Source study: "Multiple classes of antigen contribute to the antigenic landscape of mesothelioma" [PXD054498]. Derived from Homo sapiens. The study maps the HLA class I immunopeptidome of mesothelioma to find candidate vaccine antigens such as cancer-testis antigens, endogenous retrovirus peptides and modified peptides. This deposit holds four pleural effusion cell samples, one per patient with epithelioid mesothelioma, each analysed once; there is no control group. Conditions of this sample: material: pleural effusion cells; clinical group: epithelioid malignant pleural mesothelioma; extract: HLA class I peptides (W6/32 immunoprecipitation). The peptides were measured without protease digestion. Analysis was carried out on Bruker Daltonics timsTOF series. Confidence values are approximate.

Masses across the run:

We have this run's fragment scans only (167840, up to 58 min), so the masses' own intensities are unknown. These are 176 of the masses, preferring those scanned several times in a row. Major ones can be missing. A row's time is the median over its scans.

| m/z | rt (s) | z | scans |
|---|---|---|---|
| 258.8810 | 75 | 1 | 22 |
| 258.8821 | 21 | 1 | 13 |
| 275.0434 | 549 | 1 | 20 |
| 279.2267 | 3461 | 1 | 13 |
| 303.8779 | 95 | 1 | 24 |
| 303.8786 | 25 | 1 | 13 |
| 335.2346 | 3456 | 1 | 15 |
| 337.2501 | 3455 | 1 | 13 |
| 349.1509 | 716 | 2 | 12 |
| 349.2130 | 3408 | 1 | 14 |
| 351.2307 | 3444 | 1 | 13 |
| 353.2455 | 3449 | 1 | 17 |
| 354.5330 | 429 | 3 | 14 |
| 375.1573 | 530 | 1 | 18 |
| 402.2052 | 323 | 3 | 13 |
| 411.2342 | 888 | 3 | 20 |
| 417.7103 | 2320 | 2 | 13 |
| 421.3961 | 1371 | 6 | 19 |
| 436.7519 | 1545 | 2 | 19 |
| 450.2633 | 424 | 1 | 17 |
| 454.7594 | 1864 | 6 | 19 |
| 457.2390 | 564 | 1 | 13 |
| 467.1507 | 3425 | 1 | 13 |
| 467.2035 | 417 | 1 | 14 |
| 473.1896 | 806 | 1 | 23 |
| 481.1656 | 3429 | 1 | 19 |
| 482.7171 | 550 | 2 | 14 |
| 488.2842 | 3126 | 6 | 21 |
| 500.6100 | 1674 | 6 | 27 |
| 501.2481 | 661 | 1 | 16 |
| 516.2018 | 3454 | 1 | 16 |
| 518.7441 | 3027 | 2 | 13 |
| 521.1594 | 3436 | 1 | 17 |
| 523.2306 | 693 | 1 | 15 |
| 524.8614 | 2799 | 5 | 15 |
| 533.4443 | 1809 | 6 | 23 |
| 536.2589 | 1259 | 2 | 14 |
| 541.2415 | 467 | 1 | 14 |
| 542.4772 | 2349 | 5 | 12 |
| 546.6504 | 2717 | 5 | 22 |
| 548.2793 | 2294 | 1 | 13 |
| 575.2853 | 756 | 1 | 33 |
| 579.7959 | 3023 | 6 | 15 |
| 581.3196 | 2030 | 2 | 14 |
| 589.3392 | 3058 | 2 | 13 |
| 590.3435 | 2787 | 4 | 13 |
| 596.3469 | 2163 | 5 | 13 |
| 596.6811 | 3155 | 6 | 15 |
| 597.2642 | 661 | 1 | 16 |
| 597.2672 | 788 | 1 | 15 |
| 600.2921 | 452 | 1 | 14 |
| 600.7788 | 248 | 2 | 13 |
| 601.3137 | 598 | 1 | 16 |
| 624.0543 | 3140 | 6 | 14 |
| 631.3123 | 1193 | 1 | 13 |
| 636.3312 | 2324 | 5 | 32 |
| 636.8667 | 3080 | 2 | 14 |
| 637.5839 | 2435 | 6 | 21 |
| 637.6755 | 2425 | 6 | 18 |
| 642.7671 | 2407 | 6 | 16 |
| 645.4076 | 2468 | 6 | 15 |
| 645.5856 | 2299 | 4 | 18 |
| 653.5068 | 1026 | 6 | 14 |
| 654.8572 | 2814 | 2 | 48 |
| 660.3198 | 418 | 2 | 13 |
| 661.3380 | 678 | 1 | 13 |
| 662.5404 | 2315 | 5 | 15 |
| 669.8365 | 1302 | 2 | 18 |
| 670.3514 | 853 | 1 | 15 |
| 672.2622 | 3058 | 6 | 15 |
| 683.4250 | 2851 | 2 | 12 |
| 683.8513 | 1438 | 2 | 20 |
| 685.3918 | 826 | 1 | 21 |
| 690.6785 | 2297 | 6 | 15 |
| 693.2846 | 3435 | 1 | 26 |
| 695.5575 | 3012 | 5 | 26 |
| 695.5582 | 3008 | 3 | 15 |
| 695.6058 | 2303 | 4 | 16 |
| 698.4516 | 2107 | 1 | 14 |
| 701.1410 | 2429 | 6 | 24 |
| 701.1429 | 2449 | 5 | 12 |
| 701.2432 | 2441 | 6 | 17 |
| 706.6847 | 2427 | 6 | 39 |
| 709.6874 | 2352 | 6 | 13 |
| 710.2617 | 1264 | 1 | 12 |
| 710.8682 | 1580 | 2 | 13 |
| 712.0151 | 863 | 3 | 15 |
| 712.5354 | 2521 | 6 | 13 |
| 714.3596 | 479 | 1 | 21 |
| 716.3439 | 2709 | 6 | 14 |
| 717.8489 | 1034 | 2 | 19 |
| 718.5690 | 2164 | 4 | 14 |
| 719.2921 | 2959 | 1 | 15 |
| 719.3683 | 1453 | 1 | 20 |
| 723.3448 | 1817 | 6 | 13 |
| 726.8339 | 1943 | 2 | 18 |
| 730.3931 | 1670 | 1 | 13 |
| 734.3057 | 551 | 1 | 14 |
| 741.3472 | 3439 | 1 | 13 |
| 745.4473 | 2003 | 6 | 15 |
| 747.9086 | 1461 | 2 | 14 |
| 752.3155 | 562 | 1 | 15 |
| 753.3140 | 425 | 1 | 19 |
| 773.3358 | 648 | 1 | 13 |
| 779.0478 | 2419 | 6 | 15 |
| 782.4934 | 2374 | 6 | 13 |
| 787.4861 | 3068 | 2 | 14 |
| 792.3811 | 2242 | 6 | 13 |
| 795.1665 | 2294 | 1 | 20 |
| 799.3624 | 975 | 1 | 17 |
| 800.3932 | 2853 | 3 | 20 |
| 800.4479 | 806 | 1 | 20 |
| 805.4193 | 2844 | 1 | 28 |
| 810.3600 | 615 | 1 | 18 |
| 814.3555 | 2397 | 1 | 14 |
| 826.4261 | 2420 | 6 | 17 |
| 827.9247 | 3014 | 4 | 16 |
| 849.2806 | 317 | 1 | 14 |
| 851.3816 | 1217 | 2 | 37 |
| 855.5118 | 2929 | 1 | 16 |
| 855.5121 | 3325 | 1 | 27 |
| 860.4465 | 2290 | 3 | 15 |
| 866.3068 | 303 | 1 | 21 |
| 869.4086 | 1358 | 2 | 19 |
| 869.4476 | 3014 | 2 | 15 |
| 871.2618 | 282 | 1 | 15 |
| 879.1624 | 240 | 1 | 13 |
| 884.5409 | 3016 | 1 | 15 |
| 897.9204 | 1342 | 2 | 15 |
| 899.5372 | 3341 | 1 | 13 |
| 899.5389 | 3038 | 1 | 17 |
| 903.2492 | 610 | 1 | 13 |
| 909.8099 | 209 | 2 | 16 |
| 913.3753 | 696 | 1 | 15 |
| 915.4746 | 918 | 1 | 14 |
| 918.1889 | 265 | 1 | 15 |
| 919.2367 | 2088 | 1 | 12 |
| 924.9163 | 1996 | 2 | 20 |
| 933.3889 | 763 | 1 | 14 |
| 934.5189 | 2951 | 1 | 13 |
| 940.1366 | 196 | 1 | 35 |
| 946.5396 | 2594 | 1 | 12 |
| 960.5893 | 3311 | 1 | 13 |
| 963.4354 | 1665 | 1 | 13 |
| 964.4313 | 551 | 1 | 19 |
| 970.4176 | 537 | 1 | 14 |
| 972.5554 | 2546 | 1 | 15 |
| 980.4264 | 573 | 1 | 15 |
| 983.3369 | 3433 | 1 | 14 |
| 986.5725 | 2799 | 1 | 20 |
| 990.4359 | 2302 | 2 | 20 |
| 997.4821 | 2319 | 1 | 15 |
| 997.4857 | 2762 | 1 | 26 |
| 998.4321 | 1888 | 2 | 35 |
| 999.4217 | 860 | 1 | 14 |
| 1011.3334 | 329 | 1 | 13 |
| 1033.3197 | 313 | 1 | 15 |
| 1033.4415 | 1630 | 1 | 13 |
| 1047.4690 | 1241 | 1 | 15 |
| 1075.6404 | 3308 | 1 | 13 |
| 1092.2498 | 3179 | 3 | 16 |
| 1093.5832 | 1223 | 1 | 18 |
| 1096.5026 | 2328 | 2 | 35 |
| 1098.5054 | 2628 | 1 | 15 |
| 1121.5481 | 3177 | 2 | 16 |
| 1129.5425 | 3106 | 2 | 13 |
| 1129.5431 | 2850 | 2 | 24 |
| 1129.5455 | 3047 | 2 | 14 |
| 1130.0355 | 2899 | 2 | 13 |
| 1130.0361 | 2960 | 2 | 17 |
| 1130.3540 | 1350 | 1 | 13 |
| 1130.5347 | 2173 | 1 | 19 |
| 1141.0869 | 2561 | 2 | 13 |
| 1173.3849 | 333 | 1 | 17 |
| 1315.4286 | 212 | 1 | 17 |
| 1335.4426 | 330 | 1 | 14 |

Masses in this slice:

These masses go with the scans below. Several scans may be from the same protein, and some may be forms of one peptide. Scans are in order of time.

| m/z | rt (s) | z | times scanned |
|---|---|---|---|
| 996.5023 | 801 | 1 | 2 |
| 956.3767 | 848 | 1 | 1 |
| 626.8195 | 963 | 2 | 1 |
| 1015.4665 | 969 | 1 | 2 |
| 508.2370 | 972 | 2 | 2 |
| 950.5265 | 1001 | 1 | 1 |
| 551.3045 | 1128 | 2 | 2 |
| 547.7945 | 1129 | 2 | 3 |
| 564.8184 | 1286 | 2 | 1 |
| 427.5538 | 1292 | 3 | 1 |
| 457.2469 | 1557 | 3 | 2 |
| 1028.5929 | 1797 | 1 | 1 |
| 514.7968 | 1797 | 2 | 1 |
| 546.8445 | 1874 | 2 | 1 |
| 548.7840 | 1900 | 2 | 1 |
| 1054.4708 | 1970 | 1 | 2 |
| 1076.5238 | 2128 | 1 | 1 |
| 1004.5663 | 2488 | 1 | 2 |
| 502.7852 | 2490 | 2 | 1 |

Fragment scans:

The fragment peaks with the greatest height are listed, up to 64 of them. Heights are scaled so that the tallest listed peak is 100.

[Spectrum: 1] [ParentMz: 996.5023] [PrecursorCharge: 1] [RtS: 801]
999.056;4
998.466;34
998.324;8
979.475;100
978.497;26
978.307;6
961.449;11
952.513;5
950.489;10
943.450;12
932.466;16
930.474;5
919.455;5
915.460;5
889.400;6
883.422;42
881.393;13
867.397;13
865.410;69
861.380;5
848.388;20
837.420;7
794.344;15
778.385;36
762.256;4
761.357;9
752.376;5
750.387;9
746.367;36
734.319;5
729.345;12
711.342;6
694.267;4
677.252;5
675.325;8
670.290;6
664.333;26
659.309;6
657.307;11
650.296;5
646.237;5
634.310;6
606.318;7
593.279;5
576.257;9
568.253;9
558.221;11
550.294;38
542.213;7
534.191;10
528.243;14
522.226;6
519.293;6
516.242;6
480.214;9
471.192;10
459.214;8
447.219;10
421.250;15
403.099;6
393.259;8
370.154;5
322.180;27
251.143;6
Suggested sequence: IHAVENNSL - 0.99
Source protein: B-cell lymphoma 3 protein (BCL3, P20749)
Peak identities: 251.143: b2, 322.180: b3, 393.259: a4, 421.250: b4, 447.219: y4, 550.294: b5, 576.257: y5, 657.307: y6-18, 664.333: b6, 675.325: y6, 729.345: y7-17, 746.367: y7, 750.387: a7, 761.357: b7-17, 778.385: b7, 837.420: a8, 848.388: b8-17, 865.410: b8, 883.422: y8, 978.497: parent-18, 979.475: parent-17

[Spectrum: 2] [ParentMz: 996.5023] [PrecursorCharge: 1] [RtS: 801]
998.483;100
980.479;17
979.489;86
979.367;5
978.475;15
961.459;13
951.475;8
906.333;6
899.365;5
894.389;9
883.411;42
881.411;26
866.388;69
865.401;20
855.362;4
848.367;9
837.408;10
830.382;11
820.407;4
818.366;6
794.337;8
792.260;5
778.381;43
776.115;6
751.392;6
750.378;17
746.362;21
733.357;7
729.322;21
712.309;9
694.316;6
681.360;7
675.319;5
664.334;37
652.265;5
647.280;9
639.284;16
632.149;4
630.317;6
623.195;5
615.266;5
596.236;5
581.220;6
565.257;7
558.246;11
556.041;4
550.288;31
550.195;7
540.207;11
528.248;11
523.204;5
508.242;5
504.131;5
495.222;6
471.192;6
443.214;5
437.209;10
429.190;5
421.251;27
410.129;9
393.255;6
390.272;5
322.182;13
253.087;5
Same precursor as scan 1 and at about the same time. Shared peaks include scan 1's b4, b5, b6, b7, b8, y6, y7 and y8.
Suggested sequence: IHAVENNSL - 0.99
Source protein: B-cell lymphoma 3 protein (BCL3, P20749)
Peak identities: 322.182: b3, 393.255: a4, 421.251: b4, 437.209: HAVE internal, 550.288: b5, 558.246: y5-18, 664.334: b6, 675.319: y6, 729.322: y7-17, 746.362: y7, 750.378: a7, 751.392: a7 M+1, 778.381: b7, 837.408: a8, 848.367: b8-17, 865.401: b8, 866.388: y8-17, 883.411: y8, 978.475: parent-18

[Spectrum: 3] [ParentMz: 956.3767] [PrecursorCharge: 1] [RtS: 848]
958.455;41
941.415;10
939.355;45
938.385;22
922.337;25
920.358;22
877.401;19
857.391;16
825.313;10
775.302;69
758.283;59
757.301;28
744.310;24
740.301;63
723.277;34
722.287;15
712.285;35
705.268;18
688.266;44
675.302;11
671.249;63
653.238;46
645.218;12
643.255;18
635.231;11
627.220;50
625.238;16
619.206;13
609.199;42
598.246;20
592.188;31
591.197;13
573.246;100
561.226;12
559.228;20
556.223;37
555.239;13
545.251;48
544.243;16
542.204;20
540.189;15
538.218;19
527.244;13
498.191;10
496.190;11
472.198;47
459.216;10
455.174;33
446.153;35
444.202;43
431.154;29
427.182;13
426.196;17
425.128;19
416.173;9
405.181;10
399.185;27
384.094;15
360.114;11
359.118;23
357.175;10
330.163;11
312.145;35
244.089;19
Suggested sequence: DTLNEDSY - 0.99
Source protein: 14-3-3 protein eta (YWHAH, Q04917) (or a close relative)
Peak identities: 244.089: NE internal, 330.163: b3, 357.175: LNE internal, 359.118: NED internal, 426.196: b4-18, 427.182: b4-17, 444.202: b4, 446.153: NEDS internal, 472.198: LNED internal, 545.251: a5, 555.239: b5-18, 556.223: b5-17, 573.246: b5, 627.220: y5, 671.249: b6-17, 688.266: b6, 722.287: y6-18, 723.277: y6-17, 740.301: y6, 757.301: b7-18, 758.283: b7-17, 775.302: b7, 939.355: parent-17

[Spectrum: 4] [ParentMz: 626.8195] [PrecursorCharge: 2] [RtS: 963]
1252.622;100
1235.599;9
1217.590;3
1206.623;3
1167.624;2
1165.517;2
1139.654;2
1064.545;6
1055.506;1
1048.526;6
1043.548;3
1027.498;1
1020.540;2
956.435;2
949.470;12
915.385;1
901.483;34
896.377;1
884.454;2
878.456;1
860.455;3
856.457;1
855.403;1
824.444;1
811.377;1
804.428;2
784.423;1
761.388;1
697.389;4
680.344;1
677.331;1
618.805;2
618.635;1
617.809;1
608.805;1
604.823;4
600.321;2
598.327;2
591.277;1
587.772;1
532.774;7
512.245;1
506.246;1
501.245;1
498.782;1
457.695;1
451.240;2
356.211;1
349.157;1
Suggested sequence: STYPKRTDVW - 0.95
Source protein: Protein RRP5 homolog (PDCD11, Q14690)
Peak identities: 451.240: y7^2, 532.774: y8^2, 598.327: PKRTD internal, 617.809: parent-18^2, 697.389: PKRTDV internal, 804.428: y6, 884.454: y7-17, 901.483: y7, 949.470: b8, 1020.540: a9, 1048.526: b9, 1064.545: y8, 1252.622: parent

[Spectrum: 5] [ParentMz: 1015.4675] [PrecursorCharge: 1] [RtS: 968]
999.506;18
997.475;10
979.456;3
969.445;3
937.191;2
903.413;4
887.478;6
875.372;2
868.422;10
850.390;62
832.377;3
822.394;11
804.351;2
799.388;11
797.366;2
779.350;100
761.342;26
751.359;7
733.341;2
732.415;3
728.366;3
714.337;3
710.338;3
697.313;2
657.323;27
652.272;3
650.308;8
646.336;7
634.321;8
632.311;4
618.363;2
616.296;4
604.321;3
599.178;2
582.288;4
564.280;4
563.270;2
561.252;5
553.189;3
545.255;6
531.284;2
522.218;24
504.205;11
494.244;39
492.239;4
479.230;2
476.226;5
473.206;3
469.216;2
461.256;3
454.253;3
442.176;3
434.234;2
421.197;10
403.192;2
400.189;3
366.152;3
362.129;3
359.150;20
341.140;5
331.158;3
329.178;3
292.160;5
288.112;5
Suggested sequence: SEAAYKEAF - 0.99
Source protein: 14-3-3 protein eta (YWHAH, Q04917)
Peak identities: 288.112: b3, 292.160: YK internal, 329.178: KEA internal, 331.158: a4, 341.140: b4-18, 359.150: b4, 366.152: y3, 403.192: YKE-18 internal, 421.197: YKE internal, 434.234: AAYK internal, 492.239: AYKE internal, 494.244: y4, 504.205: b5-18, 522.218: b5, 632.311: b6-18, 650.308: b6, 657.323: y5, 710.338: y6-18, 728.366: y6, 751.359: a7, 761.342: b7-18, 779.350: b7, 799.388: y7, 822.394: a8, 832.377: b8-18, 850.390: b8, 997.475: parent-18

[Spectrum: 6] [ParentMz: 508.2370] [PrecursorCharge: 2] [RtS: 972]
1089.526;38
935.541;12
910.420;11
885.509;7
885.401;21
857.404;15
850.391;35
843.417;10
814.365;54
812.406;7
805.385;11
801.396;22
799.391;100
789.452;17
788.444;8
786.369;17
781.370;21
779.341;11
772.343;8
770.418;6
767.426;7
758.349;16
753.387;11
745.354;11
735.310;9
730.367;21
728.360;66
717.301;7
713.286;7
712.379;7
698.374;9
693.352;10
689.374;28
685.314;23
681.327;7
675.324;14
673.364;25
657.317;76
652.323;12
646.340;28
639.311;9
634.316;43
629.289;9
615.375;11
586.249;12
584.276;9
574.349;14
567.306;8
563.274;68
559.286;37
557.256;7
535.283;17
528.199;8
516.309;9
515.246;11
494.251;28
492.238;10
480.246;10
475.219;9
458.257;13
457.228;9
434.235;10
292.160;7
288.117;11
Same neutral mass as scan 5, in a different charge state and at about the same time. Recurring here: scan 5's b3, b7, b8, y4, y5, y6 and y7.
Suggested sequence: SEAAYKEAF - 0.99
Source protein: 14-3-3 protein eta (YWHAH, Q04917)
Peak identities: 288.117: b3, 434.235: AAYK internal, 492.238: AYKE internal, 494.251: y4, 639.311: y5-18, 657.317: y5, 728.360: y6, 779.341: b7, 781.370: y7-18, 799.391: y7, 850.391: b8, 910.420: y8-18

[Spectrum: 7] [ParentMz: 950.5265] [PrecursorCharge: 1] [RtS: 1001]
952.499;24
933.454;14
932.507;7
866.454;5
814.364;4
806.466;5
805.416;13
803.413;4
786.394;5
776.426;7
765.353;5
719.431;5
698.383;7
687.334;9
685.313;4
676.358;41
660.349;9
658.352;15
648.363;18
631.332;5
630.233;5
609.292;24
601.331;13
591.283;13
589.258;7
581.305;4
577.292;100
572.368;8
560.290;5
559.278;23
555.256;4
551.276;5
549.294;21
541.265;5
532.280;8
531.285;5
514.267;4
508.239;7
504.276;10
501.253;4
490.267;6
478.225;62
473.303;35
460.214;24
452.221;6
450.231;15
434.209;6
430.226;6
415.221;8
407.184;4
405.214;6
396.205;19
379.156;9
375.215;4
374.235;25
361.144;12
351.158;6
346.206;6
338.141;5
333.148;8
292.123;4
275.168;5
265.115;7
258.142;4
Suggested sequence: SGSFVVVQK - 0.99
Source protein: Heterochromatin protein 1-binding protein 3 (HP1BP3, Q5SSJ5)
Peak identities: 275.168: y2, 292.123: GSF internal, 346.206: FVV internal, 351.158: a4, 361.144: b4-18, 374.235: y3, 379.156: b4, 450.231: a5, 460.214: b5-18, 473.303: y4, 478.225: b5, 549.294: a6, 559.278: b6-18, 560.290: b6-18 M+1, 572.368: y5, 577.292: b6, 648.363: a7, 658.352: b7-18, 676.358: b7, 719.431: y6, 806.466: y7, 932.507: parent-18

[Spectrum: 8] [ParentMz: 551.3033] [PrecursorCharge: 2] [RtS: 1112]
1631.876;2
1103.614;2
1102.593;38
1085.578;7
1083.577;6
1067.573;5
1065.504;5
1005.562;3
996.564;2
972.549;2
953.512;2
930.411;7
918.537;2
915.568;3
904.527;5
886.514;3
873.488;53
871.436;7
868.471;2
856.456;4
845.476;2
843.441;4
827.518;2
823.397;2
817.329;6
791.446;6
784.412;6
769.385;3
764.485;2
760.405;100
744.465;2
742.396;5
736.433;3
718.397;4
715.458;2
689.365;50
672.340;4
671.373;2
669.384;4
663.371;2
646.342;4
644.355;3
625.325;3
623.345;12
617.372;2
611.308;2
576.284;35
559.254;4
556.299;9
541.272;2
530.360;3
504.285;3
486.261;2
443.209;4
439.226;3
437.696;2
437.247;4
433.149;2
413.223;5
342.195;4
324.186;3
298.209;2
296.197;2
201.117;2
Suggested sequence: EVIAIYRTH - 0.99
Source protein: Uveal autoantigen with coiled-coil domains and ankyrin repeats (UACA, Q9BZF9)
Peak identities: 201.117: a2, 298.209: IAI internal, 324.186: b3-18, 342.195: b3, 413.223: b4, 437.247: y7^2, 504.285: AIYR internal, 559.254: y4-17, 576.284: y4, 671.373: b6-18, 672.340: y5-17, 689.365: b6, 742.396: y6-18, 760.405: y6, 845.476: b7, 856.456: y7-17, 873.488: y7, 972.549: y8

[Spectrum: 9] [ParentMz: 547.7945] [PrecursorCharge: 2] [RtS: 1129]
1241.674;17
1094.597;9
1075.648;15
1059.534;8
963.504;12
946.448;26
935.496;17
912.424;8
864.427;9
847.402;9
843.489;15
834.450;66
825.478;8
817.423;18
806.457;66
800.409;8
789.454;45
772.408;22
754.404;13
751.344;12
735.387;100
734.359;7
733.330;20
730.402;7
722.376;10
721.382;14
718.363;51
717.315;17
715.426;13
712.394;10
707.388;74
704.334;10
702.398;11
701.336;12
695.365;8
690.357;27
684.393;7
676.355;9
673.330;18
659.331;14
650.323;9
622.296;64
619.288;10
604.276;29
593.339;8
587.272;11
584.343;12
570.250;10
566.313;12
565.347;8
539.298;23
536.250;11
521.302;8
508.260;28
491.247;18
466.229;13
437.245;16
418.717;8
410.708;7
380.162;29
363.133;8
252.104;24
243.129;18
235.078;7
Suggested sequence: NHQKNLVEL - 0.99
Source protein: Protein RRP5 homolog (PDCD11, Q14690)
Peak identities: 235.078: b2-17, 243.129: y2-18, 252.104: b2, 363.133: b3-17, 380.162: b3, 491.247: b4-17, 508.260: b4, 539.298: parent-17^2, 604.276: b5-18, 622.296: b5, 707.388: a6, 715.426: y6, 718.363: b6-17, 735.387: b6, 806.457: a7, 817.423: b7-17, 825.478: y7-18, 834.450: b7, 843.489: y7, 935.496: a8, 946.448: b8-17, 963.504: b8, 1094.597: parent

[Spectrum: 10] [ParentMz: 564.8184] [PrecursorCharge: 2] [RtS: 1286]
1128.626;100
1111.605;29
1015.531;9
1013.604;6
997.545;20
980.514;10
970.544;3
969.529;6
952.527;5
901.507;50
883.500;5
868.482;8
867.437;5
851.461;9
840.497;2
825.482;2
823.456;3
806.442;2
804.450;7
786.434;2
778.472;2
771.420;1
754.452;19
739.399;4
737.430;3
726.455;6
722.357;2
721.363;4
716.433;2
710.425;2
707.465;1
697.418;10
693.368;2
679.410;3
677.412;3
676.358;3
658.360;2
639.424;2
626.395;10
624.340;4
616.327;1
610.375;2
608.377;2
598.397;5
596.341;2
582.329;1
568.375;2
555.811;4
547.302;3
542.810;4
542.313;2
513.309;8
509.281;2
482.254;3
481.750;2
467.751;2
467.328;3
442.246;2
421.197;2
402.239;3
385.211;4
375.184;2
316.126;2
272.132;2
Suggested sequence: DRLKLQNEL - 0.99
Source protein: Uveal autoantigen with coiled-coil domains and ankyrin repeats (UACA, Q9BZF9)
Peak identities: 272.132: b2, 375.184: y3, 385.211: b3, 513.309: b4, 555.811: parent-18^2, 598.397: a5, 608.377: b5-18, 616.327: y5, 626.395: b5, 726.455: a6, 737.430: b6-17, 754.452: b6, 840.497: a7, 851.461: b7-17, 868.482: b7, 969.529: a8, 970.544: a8 M+1, 980.514: b8-17, 997.545: b8, 1013.604: y8, 1128.626: parent

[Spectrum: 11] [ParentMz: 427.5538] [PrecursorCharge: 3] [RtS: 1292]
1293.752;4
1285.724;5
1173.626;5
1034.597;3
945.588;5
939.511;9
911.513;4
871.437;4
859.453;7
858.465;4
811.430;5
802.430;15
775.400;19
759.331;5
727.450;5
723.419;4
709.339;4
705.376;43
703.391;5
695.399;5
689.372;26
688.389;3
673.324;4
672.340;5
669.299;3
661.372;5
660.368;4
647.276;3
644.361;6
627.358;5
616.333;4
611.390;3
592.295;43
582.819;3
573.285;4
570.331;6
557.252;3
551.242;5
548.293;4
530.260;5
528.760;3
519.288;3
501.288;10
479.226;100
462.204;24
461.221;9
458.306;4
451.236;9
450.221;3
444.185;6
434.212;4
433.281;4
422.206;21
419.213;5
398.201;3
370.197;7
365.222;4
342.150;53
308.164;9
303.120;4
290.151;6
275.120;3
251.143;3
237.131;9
Suggested sequence: HVANGPLLHHW - 0.99
Source protein: Protein RRP5 homolog (PDCD11, Q14690)
Peak identities: 237.131: b2, 251.143: LH internal, 275.120: HH internal, 290.151: b3-18, 308.164: b3, 342.150: y2, 422.206: b4, 451.236: a5, 461.221: b5-18, 462.204: b5-17, 479.226: b5, 501.288: LLHH internal, 530.260: b10-17^2, 592.295: y4, 661.372: a7, 672.340: b7-17, 689.372: b7, 705.376: y5, 802.430: b8, 859.453: y7, 911.513: a9, 939.511: b9

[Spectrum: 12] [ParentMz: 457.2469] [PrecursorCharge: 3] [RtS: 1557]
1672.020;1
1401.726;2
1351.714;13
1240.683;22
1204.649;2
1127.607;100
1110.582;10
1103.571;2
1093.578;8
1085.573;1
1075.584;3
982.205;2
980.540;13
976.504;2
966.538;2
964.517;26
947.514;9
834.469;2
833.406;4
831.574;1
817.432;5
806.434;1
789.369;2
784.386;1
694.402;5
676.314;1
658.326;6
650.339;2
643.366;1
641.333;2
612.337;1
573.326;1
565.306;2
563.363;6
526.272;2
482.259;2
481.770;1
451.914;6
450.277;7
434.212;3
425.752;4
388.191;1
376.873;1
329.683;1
Suggested sequence: ELYNRMLKRF - 0.99
Source protein: Protein RRP5 homolog (PDCD11, Q14690)
Peak identities: 425.752: y6^2, 434.212: YNR internal, 450.277: y3, 563.363: y4, 612.337: y9-17^2, 658.326: b5-18, 694.402: y5, 789.369: b6-18, 947.514: y7-17, 1110.582: y8-17, 1127.607: y8, 1204.649: b9, 1240.683: y9

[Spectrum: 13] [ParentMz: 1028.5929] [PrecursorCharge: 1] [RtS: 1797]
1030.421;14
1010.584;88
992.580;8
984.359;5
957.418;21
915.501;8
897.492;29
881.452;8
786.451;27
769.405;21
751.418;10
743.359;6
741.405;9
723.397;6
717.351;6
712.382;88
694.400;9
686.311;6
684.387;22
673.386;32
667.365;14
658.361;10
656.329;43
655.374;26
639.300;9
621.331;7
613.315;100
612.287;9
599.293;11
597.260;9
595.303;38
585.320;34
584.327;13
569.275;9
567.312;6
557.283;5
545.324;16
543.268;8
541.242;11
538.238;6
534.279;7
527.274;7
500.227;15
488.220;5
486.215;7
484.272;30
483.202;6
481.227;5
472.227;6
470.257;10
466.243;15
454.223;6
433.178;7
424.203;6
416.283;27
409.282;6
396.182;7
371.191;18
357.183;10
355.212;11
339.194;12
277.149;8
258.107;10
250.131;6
Suggested sequence: EIIQEVGKL - 0.99
Source protein: Exosome complex component RRP40 (EXOSC3, Q9NQT5)
Peak identities: 258.107: QE internal, 371.191: IQE internal, 416.283: y4, 470.257: IQEV internal, 484.272: b4, 545.324: y5, 585.320: a5, 595.303: b5-18, 613.315: b5, 655.374: y6-18, 673.386: y6, 684.387: a6, 712.382: b6, 741.405: a7, 769.405: b7, 897.492: b8, 1010.584: parent-18

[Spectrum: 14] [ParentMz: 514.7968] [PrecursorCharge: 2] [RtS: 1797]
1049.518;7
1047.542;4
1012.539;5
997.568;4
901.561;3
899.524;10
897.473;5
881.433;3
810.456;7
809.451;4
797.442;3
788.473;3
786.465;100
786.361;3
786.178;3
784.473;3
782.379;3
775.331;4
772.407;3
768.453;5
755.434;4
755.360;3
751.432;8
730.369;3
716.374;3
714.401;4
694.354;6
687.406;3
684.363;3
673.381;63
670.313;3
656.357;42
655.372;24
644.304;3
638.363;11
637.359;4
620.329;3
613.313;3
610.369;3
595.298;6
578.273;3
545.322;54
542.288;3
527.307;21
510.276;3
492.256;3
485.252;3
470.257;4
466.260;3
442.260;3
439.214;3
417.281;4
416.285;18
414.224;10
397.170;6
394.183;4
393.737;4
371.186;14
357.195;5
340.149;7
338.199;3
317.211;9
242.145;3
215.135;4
Same neutral mass as scan 13, in a different charge state and at about the same time. Shared peaks include that scan's b5, y4, y5 and y6.
Suggested sequence: EIIQEVGKL - 0.99
Source protein: Exosome complex component RRP40 (EXOSC3, Q9NQT5)
Peak identities: 215.135: a2, 242.145: IQ internal, 317.211: y3, 338.199: b3-18, 371.186: IQE internal, 393.737: y7^2, 414.224: EVGK internal, 416.285: y4, 417.281: y4 M+1, 466.260: b4-18, 470.257: IQEV internal, 527.307: y5-18, 545.322: y5, 595.298: b5-18, 613.313: b5, 655.372: y6-18, 656.357: y6-17, 673.381: y6, 694.354: b6-18, 768.453: y7-18, 786.465: y7

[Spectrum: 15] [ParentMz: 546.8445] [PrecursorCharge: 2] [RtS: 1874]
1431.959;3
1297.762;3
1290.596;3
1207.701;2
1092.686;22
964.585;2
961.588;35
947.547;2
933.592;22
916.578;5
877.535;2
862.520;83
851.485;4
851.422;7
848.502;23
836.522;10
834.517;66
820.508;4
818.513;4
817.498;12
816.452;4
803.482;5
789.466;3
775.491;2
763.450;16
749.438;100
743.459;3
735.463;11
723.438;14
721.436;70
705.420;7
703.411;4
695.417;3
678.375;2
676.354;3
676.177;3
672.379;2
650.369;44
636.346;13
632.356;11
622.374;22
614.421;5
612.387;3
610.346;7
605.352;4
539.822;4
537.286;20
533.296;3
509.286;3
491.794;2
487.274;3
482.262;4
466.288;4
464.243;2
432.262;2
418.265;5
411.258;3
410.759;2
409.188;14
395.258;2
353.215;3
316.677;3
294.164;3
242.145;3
Suggested sequence: RHDKIVIVL - 0.99
Source protein: WD repeat domain phosphoinositide-interacting protein 4 (WDR45, Q9Y484)
Peak identities: 294.164: b2, 409.188: b3, 509.286: a4, 537.286: b4, 622.374: a5, 632.356: b5-18, 650.369: b5, 721.436: a6, 749.438: b6, 834.517: a7, 862.520: b7, 933.592: a8, 961.588: b8, 1092.686: parent

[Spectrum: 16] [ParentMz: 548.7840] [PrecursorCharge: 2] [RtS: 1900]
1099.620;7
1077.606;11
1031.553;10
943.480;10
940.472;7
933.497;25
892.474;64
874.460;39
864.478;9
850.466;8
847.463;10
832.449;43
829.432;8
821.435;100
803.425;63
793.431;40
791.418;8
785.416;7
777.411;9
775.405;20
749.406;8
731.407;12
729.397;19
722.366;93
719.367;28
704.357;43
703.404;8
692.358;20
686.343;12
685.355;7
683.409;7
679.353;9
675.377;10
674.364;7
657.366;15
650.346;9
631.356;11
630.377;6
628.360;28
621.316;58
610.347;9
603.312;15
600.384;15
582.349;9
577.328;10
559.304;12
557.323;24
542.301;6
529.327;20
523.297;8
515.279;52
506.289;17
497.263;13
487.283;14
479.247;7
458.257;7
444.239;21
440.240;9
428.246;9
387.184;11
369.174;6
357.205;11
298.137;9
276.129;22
Suggested sequence: YTIKDTVAW - 0.99
Source protein: Merlin (NF2, P35240)
Peak identities: 276.129: y2, 357.205: IKD internal, 387.184: DTVA internal, 444.239: KDTV internal, 458.257: TIKD internal, 506.289: b4, 603.312: b5-18, 621.316: b5, 704.357: b6-18, 719.367: y6, 722.366: b6, 793.431: a7, 803.425: b7-18, 821.435: b7, 832.449: y7, 864.478: a8, 874.460: b8-18, 892.474: b8, 933.497: y8

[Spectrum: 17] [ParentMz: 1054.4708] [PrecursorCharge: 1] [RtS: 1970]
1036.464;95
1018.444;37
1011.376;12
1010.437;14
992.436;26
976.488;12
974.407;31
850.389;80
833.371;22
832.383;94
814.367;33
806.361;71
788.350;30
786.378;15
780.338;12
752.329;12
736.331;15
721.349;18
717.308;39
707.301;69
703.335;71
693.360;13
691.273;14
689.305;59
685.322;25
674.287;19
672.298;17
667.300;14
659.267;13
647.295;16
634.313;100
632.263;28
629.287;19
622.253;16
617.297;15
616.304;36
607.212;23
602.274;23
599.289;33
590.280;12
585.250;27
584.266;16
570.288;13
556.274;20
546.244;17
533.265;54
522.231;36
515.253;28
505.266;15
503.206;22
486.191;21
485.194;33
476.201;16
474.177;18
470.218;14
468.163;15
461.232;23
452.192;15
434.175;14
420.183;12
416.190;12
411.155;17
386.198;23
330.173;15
Suggested sequence: FTVGQTSEW - 0.99
Source protein: Scavenger receptor class A member 3 (SCARA3, Q6AZY7)
Peak identities: 386.198: TVGQ internal, 505.266: a5, 515.253: b5-18, 533.265: b5, 616.304: b6-18, 617.297: b6-17, 632.263: y5-18, 634.313: b6, 693.360: a7, 703.335: b7-18, 707.301: y6, 721.349: b7, 788.350: y7-18, 806.361: y7, 832.383: b8-18, 833.371: b8-17, 850.389: b8, 1036.464: parent-18

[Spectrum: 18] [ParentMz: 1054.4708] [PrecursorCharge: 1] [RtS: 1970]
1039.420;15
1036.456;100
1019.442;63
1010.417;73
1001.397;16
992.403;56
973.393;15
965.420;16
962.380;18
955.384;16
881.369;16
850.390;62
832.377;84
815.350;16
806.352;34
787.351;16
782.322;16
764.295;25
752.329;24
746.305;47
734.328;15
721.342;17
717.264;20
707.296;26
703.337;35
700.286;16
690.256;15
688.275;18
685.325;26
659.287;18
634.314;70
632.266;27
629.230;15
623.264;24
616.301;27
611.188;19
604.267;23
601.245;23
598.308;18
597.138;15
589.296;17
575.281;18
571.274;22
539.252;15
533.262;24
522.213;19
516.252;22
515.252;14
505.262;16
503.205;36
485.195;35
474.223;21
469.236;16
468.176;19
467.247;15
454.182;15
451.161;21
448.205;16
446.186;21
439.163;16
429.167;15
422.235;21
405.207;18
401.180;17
The same precursor as scan 17 and at about the same time. Recurring here: that scan's b5, b6, b7, b8, y6 and y7.
Suggested sequence: FTVGQTSEW - 0.99
Source protein: Scavenger receptor class A member 3 (SCARA3, Q6AZY7)
Peak identities: 405.207: b4, 446.186: QTSE internal, 515.252: b5-18, 516.252: b5-17, 522.213: y4, 533.262: b5, 616.301: b6-18, 632.266: y5-18, 634.314: b6, 690.256: y6-17, 703.337: b7-18, 707.296: y6, 721.342: b7, 806.352: y7, 832.377: b8-18, 850.390: b8, 1036.456: parent-18

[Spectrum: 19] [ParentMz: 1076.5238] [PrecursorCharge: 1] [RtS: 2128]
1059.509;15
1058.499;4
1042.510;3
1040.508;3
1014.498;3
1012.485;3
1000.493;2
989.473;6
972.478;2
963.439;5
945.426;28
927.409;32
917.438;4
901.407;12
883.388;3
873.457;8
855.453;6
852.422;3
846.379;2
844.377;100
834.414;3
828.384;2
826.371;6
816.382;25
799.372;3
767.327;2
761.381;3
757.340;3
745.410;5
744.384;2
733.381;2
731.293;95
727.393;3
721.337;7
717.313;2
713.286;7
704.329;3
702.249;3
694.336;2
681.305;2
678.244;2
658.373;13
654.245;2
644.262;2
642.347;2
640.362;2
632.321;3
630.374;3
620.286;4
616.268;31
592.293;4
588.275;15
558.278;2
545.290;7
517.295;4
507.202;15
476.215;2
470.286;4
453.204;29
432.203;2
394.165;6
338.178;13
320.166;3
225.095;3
Suggested sequence: SHLDYDITL - 0.99
Source protein: UBX domain-containing protein 7 (UBXN7, O94888)
Peak identities: 225.095: b2, 338.178: b3, 453.204: b4, 507.202: LDYD internal, 588.275: a5, 616.268: b5, 713.286: b6-18, 721.337: y6-18, 731.293: b6, 816.382: a7, 826.371: b7-18, 834.414: y7-18, 844.377: b7, 852.422: y7, 917.438: a8, 927.409: b8-18, 945.426: b8, 989.473: y8, 1058.499: parent-18, 1059.509: parent-17

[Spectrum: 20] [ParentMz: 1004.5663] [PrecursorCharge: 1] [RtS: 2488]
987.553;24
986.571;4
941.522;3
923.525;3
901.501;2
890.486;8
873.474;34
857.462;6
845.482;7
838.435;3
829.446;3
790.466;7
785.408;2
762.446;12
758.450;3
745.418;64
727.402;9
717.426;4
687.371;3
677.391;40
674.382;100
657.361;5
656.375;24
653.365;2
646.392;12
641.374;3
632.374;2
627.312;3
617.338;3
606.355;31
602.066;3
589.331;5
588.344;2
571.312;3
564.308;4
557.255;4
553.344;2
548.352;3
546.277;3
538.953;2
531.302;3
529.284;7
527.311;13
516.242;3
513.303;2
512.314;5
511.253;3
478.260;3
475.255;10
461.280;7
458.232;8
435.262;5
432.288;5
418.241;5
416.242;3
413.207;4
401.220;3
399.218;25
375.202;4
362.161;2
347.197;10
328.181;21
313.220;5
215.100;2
Suggested sequence: DVIAKFAQL - 0.99
Source protein: Protein RRP5 homolog (PDCD11, Q14690)
Peak identities: 215.100: b2, 313.220: IAK internal, 328.181: b3, 399.218: b4, 418.241: AKFA internal, 475.255: KFAQ internal, 478.260: y4, 527.311: b5, 589.331: y5-17, 606.355: y5, 646.392: a6, 656.375: b6-18, 657.361: b6-17, 674.382: b6, 677.391: y6, 717.426: a7, 727.402: b7-18, 745.418: b7, 790.466: y7, 845.482: a8, 873.474: b8, 987.553: parent-17

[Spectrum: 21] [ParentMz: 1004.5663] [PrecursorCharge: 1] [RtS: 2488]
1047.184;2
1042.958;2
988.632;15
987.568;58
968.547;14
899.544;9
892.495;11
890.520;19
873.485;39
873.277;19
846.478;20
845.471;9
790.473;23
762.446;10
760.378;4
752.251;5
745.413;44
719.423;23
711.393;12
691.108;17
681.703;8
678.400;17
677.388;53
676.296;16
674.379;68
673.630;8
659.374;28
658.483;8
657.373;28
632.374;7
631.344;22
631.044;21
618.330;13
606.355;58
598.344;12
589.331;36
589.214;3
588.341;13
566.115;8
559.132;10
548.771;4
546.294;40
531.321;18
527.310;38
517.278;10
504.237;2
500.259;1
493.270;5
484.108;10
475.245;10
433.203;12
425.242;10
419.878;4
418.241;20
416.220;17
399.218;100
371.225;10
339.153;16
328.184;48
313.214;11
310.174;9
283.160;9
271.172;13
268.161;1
The same precursor as scan 20 and at about the same time. Shared peaks include that scan's b4, b5, b6, b7, b8, y5, y6 and y7.
Suggested sequence: DVIAKFAQL - 0.99
Source protein: Protein RRP5 homolog (PDCD11, Q14690)
Peak identities: 313.214: IAK internal, 328.184: b3, 371.225: a4, 399.218: b4, 418.241: AKFA internal, 527.310: b5, 589.331: y5-17, 606.355: y5, 674.379: b6, 677.388: y6, 678.400: y6 M+1, 745.413: b7, 790.473: y7, 845.471: a8, 873.485: b8

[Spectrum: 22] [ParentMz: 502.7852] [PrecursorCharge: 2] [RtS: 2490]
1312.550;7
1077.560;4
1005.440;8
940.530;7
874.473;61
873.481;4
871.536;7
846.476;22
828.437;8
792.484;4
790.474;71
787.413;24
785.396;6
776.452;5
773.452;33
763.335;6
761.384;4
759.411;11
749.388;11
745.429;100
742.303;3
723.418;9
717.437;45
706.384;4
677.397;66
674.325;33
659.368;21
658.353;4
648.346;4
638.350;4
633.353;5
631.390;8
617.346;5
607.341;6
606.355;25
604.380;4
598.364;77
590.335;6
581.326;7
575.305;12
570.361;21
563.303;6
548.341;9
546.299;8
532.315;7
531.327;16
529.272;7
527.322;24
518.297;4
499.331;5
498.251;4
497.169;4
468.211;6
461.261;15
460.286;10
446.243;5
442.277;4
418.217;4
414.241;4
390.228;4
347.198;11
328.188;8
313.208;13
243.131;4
Same neutral mass as scan 20, in a different charge state and at about the same time. Recurring here: scan 20's b3, b5, b7, b8, y5, y6 and y7.
Suggested sequence: DVIAKFAQL - 0.98
Source protein: Protein RRP5 homolog (PDCD11, Q14690)
Peak identities: 243.131: y2-17, 328.188: b3, 460.286: IAKF internal, 499.331: a5, 527.322: b5, 606.355: y5, 677.397: y6, 717.437: a7, 745.429: b7, 773.452: y7-17, 790.474: y7, 873.481: b8

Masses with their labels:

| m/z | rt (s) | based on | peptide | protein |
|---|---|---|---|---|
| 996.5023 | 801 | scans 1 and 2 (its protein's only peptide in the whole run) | IHAVENNSL | BCL3 (rests on one peptide) |
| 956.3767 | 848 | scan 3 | DTLNEDSY | YWHAH (or a close relative) |
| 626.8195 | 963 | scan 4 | STYPKRTDVW | PDCD11 |
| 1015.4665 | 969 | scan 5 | SEAAYKEAF | YWHAH |
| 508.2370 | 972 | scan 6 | SEAAYKEAF | YWHAH |
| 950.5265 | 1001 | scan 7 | SGSFVVVQK | HP1BP3 |
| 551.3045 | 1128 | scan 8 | EVIAIYRTH | UACA |
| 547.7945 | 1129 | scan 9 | NHQKNLVEL | PDCD11 |
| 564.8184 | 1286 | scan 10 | DRLKLQNEL | UACA |
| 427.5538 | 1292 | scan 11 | HVANGPLLHHW | PDCD11 |
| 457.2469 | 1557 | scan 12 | ELYNRMLKRF | PDCD11 |
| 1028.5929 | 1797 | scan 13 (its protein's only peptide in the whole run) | EIIQEVGKL | EXOSC3 (rests on one peptide) |
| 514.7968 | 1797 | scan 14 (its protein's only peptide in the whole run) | EIIQEVGKL | EXOSC3 (rests on one peptide) |
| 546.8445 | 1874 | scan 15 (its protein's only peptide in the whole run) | RHDKIVIVL | WDR45 (rests on one peptide) |
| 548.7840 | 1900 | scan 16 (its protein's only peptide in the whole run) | YTIKDTVAW | NF2 (rests on one peptide) |
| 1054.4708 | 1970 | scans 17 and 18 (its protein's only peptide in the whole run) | FTVGQTSEW | SCARA3 (rests on one peptide) |
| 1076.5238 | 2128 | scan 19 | SHLDYDITL | UBXN7 |
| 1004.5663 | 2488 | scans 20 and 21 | DVIAKFAQL | PDCD11 |
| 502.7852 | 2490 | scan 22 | DVIAKFAQL | PDCD11 |

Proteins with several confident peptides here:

- Scans 3, 5 and 6: 2 peptides of 14-3-3 protein eta (YWHAH, Q04917). These scans cover residues 150-158 and 209-216 of its 246 residues. 1 of the peptides could also come from a close relative.
- Scans 4, 9, 11, 12, 20, 21 and 22: 5 peptides of Protein RRP5 homolog (PDCD11, Q14690). These scans cover residues 672-682, 1385-1393, 1712-1721, 1762-1770 and 1789-1798 of its 1871 residues.
- Scans 8 and 10: 2 peptides of Uveal autoantigen with coiled-coil domains and ankyrin repeats (UACA, Q9BZF9). These scans cover residues 459-467 and 1379-1387 of its 1416 residues.